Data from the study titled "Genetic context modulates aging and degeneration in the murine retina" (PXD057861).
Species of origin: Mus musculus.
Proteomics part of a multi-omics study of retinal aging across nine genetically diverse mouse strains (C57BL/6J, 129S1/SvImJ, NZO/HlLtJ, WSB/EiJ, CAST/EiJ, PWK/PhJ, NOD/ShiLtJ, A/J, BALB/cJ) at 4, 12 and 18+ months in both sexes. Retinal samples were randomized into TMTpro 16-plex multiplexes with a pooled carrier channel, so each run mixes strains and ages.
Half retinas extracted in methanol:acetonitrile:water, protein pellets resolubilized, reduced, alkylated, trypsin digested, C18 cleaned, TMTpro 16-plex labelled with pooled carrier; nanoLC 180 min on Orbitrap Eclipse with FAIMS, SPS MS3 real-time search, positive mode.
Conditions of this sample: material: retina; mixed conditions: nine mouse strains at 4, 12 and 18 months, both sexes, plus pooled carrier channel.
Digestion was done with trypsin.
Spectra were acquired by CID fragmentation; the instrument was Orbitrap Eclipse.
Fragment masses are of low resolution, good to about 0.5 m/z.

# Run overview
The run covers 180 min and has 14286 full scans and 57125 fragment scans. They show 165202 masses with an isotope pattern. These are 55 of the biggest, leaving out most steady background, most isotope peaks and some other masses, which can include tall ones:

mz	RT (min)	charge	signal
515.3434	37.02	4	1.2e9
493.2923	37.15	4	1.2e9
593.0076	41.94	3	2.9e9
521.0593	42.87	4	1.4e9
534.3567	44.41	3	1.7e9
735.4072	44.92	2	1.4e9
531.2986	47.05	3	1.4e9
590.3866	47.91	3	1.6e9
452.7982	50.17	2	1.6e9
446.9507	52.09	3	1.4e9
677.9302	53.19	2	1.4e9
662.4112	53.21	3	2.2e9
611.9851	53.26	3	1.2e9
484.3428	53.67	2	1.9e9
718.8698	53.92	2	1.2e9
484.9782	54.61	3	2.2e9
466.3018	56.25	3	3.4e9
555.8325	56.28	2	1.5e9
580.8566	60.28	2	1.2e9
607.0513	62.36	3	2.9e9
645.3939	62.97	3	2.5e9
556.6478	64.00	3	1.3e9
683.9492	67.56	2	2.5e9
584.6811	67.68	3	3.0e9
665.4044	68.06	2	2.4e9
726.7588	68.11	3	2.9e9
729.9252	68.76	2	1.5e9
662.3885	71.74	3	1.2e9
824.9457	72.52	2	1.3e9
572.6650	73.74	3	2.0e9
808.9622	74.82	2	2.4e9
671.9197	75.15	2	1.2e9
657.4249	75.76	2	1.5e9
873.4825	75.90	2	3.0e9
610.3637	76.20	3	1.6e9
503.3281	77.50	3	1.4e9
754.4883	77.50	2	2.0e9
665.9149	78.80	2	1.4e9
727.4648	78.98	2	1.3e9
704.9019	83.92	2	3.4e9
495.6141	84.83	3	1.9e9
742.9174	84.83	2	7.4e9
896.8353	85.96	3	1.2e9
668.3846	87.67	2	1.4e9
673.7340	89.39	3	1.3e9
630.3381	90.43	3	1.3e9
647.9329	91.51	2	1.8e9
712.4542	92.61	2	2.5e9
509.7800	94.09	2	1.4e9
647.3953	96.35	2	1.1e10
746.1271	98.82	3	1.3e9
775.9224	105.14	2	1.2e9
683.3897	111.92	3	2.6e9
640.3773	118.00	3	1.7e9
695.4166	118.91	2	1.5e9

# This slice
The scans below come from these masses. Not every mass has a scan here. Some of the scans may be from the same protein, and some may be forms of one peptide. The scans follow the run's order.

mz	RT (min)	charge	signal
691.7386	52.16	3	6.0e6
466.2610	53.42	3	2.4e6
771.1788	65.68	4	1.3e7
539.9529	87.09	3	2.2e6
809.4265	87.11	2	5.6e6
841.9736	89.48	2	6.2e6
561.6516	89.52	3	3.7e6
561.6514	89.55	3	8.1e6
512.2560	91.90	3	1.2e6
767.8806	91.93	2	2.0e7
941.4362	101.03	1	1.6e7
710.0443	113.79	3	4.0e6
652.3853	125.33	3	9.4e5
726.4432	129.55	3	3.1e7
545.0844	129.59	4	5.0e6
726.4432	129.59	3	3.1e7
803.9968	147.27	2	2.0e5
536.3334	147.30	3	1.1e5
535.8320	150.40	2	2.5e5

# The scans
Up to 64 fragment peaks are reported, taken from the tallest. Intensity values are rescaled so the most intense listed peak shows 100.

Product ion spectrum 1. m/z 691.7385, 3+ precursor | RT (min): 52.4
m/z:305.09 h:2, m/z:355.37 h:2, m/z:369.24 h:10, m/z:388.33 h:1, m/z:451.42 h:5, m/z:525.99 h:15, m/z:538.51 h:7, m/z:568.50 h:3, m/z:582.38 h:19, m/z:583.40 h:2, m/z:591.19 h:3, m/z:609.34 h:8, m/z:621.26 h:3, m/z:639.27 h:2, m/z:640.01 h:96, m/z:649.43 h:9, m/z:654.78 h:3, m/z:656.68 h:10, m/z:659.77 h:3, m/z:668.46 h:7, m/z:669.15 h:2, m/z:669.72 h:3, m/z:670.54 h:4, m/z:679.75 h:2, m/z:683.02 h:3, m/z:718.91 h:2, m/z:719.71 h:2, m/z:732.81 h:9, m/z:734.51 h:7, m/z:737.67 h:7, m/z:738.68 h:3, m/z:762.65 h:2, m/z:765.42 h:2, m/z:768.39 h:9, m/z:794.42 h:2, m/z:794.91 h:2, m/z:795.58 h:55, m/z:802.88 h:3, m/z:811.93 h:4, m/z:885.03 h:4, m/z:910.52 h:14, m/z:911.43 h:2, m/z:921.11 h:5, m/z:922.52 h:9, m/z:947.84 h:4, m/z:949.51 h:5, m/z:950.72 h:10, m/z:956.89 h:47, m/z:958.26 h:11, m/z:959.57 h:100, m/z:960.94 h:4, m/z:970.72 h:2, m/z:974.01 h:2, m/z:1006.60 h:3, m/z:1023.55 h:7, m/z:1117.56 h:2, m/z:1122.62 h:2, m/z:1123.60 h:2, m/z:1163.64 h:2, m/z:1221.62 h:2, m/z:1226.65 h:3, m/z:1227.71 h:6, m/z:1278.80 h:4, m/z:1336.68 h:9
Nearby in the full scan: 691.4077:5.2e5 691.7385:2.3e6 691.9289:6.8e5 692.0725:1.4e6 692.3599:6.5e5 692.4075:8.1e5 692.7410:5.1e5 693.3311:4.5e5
Leading candidate: none found

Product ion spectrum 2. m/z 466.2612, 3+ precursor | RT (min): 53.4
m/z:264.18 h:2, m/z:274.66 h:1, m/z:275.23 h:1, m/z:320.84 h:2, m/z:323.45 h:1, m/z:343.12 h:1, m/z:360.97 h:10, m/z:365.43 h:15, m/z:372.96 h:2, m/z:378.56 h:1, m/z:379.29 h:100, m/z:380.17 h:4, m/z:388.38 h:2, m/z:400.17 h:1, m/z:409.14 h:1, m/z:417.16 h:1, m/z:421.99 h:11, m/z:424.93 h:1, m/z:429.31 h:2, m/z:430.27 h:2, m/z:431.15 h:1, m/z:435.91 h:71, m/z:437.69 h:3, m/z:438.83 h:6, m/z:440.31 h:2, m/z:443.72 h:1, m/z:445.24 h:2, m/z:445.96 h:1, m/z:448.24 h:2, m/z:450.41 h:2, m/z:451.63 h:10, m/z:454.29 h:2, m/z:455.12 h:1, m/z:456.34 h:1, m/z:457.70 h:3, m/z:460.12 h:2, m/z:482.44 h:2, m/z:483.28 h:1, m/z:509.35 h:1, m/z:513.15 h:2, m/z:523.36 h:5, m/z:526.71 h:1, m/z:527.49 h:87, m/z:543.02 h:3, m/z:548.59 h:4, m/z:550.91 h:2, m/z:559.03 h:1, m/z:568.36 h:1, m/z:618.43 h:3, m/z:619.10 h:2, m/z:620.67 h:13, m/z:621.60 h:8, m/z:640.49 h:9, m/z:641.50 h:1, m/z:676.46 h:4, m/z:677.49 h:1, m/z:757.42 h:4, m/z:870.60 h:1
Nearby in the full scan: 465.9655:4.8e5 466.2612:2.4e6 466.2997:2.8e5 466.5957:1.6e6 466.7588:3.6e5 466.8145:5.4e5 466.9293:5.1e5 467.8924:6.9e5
Leading candidate: [TMTpro]-SMPHLPGTPR
How sure: 0.99
Protein: Ensconsin (Map7, O88735)
Ion assignments:
  430.27 y4
  527.49 y5
  264.18 y5^2+
  640.49 y6
  523.36 b2
  620.67 b3
  757.42 b4
  379.29 b4^2+
  435.91 b5^2+
  641.50 y6 isotope

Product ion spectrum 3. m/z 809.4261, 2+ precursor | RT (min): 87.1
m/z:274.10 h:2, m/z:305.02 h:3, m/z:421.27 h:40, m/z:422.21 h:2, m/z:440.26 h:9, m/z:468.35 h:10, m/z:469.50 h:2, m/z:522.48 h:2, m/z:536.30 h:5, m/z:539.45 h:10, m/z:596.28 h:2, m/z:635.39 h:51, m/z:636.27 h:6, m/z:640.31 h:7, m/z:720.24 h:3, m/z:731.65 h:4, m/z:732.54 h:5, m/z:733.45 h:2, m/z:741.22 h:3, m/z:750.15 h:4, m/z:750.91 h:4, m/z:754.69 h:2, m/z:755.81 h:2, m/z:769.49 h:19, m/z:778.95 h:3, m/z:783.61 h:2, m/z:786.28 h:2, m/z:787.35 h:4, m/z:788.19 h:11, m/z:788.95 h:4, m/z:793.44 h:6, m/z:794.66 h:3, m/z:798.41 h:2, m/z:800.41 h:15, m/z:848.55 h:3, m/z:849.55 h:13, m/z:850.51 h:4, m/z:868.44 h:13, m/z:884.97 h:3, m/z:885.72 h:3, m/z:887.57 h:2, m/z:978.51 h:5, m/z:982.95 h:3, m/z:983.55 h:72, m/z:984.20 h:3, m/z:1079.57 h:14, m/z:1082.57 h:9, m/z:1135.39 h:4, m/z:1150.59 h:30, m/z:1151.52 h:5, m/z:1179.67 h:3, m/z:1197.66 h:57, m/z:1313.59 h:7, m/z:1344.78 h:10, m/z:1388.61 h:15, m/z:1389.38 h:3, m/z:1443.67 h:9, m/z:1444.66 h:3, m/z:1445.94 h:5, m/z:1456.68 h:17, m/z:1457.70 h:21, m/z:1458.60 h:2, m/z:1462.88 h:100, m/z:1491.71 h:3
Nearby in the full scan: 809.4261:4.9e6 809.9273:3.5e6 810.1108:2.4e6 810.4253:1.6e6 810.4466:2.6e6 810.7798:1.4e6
Leading candidate: [TMTpro]-YATEVDVDFVR
How sure: 0.99
Protein: AP-2 complex subunit beta (Ap2b1, Q9DBG3) (or a close relative)
Ion assignments:
  274.10 y2
  421.27 y3
  536.30 y4
  635.39 y5
  849.55 y7
  978.51 y8
  1079.57 y9
  1150.59 y10
  468.35 b1
  539.45 b2
  640.31 b3
  769.49 b4
  868.44 b5
  983.55 b6
  1082.57 b7
  1197.66 b8
  1344.78 b9
  1443.67 b10
  732.54 y6-H2O
  1179.67 b8-H2O
  440.26 a1
  800.41 parent-H2O^2+
  422.21 y3 isotope
  469.50 b1 isotope
  636.27 y5 isotope
  1151.52 y10 isotope
  1444.66 b10 isotope

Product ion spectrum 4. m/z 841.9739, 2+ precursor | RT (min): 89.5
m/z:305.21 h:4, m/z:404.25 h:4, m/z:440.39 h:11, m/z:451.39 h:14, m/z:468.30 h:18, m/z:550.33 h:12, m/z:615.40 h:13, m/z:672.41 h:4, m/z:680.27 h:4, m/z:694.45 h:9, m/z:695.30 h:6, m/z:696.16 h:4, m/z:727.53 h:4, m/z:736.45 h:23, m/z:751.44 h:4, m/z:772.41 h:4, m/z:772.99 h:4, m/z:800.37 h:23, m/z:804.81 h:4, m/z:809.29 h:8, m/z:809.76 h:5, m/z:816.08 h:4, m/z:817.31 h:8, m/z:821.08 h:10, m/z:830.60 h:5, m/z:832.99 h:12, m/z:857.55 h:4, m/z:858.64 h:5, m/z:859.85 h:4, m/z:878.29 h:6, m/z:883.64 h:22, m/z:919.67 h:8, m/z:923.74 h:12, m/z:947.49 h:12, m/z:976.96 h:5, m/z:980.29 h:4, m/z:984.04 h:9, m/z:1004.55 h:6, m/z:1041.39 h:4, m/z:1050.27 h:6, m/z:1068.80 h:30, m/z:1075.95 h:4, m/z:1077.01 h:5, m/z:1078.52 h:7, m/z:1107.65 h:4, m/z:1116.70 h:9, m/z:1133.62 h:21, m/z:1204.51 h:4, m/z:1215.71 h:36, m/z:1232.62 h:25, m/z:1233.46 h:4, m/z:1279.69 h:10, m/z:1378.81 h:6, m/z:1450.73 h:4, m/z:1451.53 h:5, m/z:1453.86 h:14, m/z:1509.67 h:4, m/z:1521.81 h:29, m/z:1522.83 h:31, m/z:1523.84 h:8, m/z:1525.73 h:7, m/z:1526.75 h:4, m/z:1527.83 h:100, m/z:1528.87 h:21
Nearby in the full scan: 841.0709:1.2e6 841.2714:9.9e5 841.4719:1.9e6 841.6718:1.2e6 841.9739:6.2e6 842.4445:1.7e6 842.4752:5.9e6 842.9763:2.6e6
Leading candidate: [TMTpro]-YFGQFGEVK[TMTpro]
How sure: 0.99
Protein: RNA-binding protein Musashi homolog 1 (Msi1, Q61474)
Ion assignments:
  451.39 y1
  550.33 y2
  736.45 y4
  883.64 y5
  1068.80 y7
  1215.71 y8
  468.30 b1
  615.40 b2
  672.41 b3
  800.37 b4
  947.49 b5
  1004.55 b6
  1133.62 b7
  1232.62 b8
  440.39 a1
  772.41 a4
  832.99 parent-H2O^2+
  1233.46 b8 isotope

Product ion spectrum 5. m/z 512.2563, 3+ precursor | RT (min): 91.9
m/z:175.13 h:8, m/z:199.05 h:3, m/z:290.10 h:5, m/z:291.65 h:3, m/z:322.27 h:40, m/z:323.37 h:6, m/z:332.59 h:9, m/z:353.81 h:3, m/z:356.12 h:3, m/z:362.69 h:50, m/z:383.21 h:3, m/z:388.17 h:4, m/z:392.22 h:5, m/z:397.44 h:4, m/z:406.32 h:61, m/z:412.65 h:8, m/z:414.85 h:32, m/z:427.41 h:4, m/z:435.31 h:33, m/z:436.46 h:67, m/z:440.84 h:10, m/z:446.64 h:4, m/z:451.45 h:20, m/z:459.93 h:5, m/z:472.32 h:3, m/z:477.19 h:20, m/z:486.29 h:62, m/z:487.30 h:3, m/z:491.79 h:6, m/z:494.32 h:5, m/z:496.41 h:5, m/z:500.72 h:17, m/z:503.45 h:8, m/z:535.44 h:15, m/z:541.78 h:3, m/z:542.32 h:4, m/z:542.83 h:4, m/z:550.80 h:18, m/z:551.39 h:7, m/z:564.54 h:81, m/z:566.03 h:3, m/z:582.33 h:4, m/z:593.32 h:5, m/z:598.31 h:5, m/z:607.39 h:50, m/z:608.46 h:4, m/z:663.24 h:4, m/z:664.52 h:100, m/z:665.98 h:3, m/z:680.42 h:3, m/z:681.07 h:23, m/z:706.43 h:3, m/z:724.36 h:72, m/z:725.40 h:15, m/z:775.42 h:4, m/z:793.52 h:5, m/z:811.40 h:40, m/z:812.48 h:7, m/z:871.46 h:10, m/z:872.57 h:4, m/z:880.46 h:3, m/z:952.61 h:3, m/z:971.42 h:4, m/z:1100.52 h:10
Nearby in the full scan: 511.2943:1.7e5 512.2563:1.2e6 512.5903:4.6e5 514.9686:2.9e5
Leading candidate: [TMTpro]-TEEFC[Carbamidomethyl]EIFR
How sure: 0.99
Protein: CaM kinase-like vesicle-associated protein (Camkv, Q3UHL1)
Ion assignments:
  175.13 y1
  322.27 y2
  435.31 y3
  724.36 y5
  362.69 y5^2+
  871.46 y6
  436.46 y6^2+
  500.72 y7^2+
  535.44 b2
  664.52 b3
  811.40 b4
  971.42 b5
  486.29 b5^2+
  1100.52 b6
  550.80 b6^2+
  607.39 b7^2+
  681.07 b8^2+
  491.79 y7-H2O^2+
  477.19 b5-H2O^2+
  541.78 b6-H2O^2+
  598.31 b7-H2O^2+
  406.32 b1 or b4^2+
  725.40 y5 isotope
  812.48 b4 isotope
  872.57 y6 isotope

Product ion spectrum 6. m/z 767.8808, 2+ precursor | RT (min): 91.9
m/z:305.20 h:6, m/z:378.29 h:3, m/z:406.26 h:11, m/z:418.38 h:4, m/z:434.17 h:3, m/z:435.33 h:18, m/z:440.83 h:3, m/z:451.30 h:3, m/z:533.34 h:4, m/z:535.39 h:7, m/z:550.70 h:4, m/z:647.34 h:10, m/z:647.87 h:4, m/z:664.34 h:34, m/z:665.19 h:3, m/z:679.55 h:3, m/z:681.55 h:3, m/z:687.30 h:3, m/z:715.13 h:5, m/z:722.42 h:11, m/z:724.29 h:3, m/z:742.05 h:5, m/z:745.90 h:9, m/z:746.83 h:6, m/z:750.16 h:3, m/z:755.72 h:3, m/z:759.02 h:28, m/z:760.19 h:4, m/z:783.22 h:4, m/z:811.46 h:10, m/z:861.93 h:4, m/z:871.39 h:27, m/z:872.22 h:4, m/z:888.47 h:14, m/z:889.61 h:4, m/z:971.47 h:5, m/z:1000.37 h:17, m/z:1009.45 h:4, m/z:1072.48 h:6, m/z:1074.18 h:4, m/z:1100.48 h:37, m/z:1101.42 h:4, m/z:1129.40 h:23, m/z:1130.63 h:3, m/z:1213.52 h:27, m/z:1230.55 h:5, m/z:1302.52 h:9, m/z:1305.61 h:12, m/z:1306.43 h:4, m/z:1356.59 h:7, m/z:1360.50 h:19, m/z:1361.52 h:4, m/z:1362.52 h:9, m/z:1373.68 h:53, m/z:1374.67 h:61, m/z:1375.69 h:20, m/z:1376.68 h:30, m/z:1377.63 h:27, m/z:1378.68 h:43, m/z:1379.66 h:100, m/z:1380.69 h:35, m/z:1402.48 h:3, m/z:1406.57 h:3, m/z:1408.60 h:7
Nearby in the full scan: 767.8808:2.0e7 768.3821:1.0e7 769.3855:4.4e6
The same neutral mass as scan 5, at another charge and at about the same time. Shared peaks include that scan's b2, b3, b4, b5, b6, y3, y5 and y6.
Leading candidate: [TMTpro]-TEEFC[Carbamidomethyl]EIFR
How sure: 0.99
Protein: CaM kinase-like vesicle-associated protein (Camkv, Q3UHL1)
Ion assignments:
  435.33 y3
  724.29 y5
  871.39 y6
  1000.37 y7
  1129.40 y8
  406.26 b1
  535.39 b2
  664.34 b3
  811.46 b4
  971.47 b5
  1100.48 b6
  1213.52 b7
  1360.50 b8
  305.20 y2-NH3
  647.34 b3-NH3
  378.29 a1
  1072.48 a6
  759.02 parent-H2O^2+
  665.19 b3 isotope
  872.22 y6 isotope
  1101.42 b6 isotope
  1361.52 b8 isotope

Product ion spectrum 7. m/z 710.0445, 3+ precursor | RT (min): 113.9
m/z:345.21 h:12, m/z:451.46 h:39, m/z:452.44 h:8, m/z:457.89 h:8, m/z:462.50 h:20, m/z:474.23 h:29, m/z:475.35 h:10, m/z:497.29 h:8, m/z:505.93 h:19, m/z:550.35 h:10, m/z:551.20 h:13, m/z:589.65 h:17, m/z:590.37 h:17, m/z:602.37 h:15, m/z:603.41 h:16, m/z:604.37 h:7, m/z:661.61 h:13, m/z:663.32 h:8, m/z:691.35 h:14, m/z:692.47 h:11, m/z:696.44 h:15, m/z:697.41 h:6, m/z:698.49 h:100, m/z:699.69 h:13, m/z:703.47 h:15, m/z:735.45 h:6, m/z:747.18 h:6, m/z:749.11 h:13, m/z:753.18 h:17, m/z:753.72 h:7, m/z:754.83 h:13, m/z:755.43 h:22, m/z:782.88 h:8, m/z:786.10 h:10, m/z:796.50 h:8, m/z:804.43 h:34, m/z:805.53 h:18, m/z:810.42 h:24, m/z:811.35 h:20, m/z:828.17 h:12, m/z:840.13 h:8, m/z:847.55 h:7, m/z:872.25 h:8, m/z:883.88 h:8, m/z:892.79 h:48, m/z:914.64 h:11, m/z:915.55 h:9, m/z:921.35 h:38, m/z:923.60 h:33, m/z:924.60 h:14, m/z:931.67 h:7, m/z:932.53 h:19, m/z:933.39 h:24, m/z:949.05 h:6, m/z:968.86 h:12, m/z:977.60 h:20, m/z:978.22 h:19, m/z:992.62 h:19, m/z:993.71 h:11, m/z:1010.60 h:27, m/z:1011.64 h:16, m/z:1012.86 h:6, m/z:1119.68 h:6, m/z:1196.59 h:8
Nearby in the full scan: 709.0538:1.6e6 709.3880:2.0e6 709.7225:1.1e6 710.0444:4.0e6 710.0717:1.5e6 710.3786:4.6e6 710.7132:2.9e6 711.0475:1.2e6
Leading candidate: [TMTpro]-MFIGGLSWQTTQEGLR
How sure: 0.99
Protein: RNA-binding protein Musashi homolog 1 (Msi1, Q61474)
Ion assignments:
  345.21 y3
  474.23 y4
  602.37 y5
  703.47 y6
  804.43 y7
  932.53 y8
  603.41 y10^2+
  696.44 b3
  810.42 b5
  923.60 b6
  1010.60 b7
  1196.59 b8
  663.32 b9^2+
  828.17 b12^2+
  892.79 b13^2+
  921.35 b14^2+
  977.60 b15^2+
  457.89 y8-H2O^2+
  735.45 b4-H2O
  992.62 b7-H2O
  475.35 y4 isotope
  697.41 b3 isotope
  805.53 y7 isotope
  924.60 b6 isotope
  993.71 b7-H2O isotope
  1011.64 b7 isotope

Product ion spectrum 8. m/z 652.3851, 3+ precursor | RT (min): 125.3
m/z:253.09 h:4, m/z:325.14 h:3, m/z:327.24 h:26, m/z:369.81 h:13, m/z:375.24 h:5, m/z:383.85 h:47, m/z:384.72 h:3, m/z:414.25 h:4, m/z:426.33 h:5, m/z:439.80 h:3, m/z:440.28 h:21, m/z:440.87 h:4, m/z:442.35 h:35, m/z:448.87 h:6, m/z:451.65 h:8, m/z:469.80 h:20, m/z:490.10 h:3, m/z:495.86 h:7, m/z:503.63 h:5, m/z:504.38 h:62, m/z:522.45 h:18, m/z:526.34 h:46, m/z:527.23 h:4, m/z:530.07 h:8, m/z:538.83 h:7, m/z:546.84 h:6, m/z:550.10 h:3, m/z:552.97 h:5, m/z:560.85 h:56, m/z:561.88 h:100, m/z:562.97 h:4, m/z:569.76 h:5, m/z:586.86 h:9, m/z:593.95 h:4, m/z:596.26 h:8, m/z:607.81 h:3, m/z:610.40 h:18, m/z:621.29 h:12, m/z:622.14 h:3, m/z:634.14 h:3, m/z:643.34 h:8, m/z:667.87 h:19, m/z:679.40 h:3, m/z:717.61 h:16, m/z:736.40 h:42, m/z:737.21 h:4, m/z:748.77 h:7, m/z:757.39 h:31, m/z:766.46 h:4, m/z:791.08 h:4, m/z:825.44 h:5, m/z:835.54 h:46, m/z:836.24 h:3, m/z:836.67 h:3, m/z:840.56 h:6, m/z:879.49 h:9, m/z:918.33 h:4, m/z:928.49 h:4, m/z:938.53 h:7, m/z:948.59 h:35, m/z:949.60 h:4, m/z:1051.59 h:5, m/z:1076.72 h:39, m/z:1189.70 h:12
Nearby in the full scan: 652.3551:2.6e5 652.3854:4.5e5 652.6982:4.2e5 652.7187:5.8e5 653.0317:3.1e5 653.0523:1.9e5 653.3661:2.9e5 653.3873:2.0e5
Leading candidate: [TMTpro]-HPNILQLVDVFVTR
How sure: 0.99
Protein: CaM kinase-like vesicle-associated protein (Camkv, Q3UHL1)
Ion assignments:
  375.24 y3
  522.45 y4
  621.29 y5
  736.40 y6
  835.54 y7
  948.59 y8
  1076.72 y9
  538.83 y9^2+
  1189.70 y10
  757.39 y13^2+
  442.35 b1
  327.24 b3^2+
  766.46 b4
  383.85 b4^2+
  879.49 b5
  440.28 b5^2+
  504.38 b6^2+
  560.85 b7^2+
  610.40 b8^2+
  667.87 b9^2+
  717.61 b10^2+
  791.08 b11^2+
  840.56 b12^2+
  530.07 y9-H2O^2+
  414.25 a1
  622.14 y5 isotope
  737.21 y6 isotope
  949.60 y8 isotope

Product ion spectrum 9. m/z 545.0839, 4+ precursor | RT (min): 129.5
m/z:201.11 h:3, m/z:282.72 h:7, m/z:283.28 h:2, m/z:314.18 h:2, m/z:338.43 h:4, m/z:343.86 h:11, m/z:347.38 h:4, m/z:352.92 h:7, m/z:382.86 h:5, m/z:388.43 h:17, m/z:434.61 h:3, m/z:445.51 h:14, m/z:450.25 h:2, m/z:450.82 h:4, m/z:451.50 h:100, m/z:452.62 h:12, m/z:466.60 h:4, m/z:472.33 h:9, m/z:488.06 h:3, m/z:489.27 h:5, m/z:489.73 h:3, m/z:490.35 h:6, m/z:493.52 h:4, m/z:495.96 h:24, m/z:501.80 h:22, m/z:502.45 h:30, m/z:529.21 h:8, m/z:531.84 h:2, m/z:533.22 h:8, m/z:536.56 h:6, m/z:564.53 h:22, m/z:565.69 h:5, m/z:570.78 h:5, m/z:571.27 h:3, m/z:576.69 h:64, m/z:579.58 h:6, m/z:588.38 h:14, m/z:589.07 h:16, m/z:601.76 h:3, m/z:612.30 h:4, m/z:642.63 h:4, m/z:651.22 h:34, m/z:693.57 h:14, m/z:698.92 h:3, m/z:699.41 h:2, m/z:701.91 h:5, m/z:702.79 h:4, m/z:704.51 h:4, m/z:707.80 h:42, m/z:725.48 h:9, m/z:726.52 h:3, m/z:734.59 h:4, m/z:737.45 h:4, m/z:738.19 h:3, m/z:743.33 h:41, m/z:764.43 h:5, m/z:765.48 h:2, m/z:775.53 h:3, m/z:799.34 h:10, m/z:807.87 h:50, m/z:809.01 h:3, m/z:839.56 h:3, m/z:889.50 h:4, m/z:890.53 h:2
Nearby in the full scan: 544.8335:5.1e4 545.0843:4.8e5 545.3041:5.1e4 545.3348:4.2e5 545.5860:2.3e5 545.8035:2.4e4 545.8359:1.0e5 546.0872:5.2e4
Leading candidate: [TMTpro]-LASQANIAQVLAELK[TMTpro]
How sure: 0.99
Protein: AP-2 complex subunit beta (Ap2b1, Q9DBG3) (or a close relative)
Ion assignments:
  451.50 y1
  564.53 y2
  693.57 y3
  588.38 y8^2+
  576.69 b3
  704.51 b4
  775.53 b5
  388.43 b5^2+
  889.50 b6
  445.51 b6^2+
  501.80 b7^2+
  651.22 b10^2+
  707.80 b11^2+
  743.33 b12^2+
  807.87 b13^2+
  452.62 y1 isotope
  565.69 y2 isotope
  890.53 b6 isotope

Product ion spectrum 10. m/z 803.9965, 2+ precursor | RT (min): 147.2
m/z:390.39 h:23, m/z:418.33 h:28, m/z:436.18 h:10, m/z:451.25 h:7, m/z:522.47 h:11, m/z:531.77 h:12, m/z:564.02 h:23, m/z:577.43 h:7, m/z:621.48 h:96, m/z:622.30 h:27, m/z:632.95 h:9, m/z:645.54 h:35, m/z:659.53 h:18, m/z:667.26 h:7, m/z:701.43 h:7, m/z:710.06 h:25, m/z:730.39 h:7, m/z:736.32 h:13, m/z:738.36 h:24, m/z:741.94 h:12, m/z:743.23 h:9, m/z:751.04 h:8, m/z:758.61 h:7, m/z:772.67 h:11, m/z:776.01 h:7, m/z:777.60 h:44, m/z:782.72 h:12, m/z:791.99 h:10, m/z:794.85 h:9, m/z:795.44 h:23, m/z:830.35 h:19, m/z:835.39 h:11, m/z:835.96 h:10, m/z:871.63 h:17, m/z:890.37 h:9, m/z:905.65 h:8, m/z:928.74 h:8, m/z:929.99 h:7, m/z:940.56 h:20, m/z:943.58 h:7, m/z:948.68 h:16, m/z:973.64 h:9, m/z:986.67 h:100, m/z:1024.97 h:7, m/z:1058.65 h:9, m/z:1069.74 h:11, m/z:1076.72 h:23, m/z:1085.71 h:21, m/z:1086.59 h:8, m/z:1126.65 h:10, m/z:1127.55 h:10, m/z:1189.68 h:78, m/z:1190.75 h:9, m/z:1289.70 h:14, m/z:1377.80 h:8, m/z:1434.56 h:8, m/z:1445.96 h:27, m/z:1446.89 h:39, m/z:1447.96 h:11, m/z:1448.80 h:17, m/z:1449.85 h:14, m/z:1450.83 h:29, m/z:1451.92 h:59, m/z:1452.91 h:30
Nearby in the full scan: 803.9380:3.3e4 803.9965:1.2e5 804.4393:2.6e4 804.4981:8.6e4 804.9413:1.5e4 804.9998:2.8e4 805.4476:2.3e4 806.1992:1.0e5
Relative to scan 8, this peptide measures about 348.16 Da lighter. Shared peaks include scan 8's y4, y5, y6, y7, y8, y9 and y10. Moved by the same mass: that scan's b4 to 418.33 (b1 here).
Leading candidate: [TMTpro]-ILQLVDVFVTR
How sure: 0.99
Protein: CaM kinase-like vesicle-associated protein (Camkv, Q3UHL1)
Ion assignments:
  522.47 y4
  621.48 y5
  736.32 y6
  835.39 y7
  948.68 y8
  1076.72 y9
  1189.68 y10
  418.33 b1
  659.53 b3
  772.67 b4
  871.63 b5
  986.67 b6
  1085.71 b7
  1058.65 y9-H2O
  390.39 a1
  622.30 y5 isotope
  1086.59 b7 isotope
  1190.75 y10 isotope

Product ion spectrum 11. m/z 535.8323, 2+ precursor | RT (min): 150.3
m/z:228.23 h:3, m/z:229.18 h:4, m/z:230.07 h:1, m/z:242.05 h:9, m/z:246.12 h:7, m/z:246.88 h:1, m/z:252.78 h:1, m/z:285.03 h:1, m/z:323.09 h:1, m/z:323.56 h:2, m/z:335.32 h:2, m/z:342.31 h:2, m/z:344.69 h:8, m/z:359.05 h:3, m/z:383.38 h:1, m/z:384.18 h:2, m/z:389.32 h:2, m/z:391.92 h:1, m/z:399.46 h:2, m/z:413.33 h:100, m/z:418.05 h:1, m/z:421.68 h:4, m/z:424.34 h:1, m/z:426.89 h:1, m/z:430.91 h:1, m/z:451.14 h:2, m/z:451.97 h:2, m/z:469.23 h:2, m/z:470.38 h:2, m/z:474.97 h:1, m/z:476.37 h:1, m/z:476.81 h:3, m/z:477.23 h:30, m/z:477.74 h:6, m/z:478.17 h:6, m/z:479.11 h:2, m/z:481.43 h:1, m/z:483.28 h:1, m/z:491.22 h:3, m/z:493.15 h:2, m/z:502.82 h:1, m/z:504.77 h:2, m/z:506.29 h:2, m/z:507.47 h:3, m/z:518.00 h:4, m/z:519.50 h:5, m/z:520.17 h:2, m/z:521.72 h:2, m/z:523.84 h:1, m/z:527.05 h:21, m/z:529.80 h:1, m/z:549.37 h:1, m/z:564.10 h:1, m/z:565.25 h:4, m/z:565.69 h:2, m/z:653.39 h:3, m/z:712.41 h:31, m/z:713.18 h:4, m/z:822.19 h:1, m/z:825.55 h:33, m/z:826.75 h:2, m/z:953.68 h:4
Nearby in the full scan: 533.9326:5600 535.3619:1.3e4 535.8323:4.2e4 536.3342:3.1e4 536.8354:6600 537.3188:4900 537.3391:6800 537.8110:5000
Leading candidate: not identified

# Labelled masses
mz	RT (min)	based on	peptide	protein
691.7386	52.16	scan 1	unknown	-
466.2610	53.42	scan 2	[TMTpro]-SMPHLPGTPR	Map7
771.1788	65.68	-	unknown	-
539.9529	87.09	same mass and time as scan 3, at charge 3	[TMTpro]-YATEVDVDFVR	Ap2b1 (or a close relative)
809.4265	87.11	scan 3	[TMTpro]-YATEVDVDFVR	Ap2b1 (or a close relative)
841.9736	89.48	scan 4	[TMTpro]-YFGQFGEVK[TMTpro]	Msi1
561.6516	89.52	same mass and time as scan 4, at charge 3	[TMTpro]-YFGQFGEVK[TMTpro]	Msi1
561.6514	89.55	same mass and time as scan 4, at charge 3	[TMTpro]-YFGQFGEVK[TMTpro]	Msi1
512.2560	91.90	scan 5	[TMTpro]-TEEFC[Carbamidomethyl]EIFR	Camkv
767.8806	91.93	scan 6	[TMTpro]-TEEFC[Carbamidomethyl]EIFR	Camkv
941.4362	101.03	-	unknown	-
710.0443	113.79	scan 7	[TMTpro]-MFIGGLSWQTTQEGLR	Msi1
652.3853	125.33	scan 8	[TMTpro]-HPNILQLVDVFVTR	Camkv
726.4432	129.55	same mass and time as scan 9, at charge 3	[TMTpro]-LASQANIAQVLAELK[TMTpro]	Ap2b1 (or a close relative)
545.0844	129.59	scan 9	[TMTpro]-LASQANIAQVLAELK[TMTpro]	Ap2b1 (or a close relative)
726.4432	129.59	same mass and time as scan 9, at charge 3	[TMTpro]-LASQANIAQVLAELK[TMTpro]	Ap2b1 (or a close relative)
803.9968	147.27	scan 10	[TMTpro]-ILQLVDVFVTR	Camkv
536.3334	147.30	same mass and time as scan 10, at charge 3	[TMTpro]-ILQLVDVFVTR	Camkv
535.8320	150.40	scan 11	unknown	-

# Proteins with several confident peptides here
- Scans 3 and 9: 2 peptides of AP-2 complex subunit beta (Ap2b1, Q9DBG3). These scans cover residues 345-359 and 361-371 of its 937 residues. Each could also come from a close relative.
- Scans 4 and 7: 2 peptides of RNA-binding protein Musashi homolog 1 (Msi1, Q61474). These scans cover residues 22-37 and 39-47 of its 362 residues.
- Scans 5, 6, 8 and 10: 3 peptides of CaM kinase-like vesicle-associated protein (Camkv, Q3UHL1). These scans cover residues 32-40 and 79-92 of its 512 residues.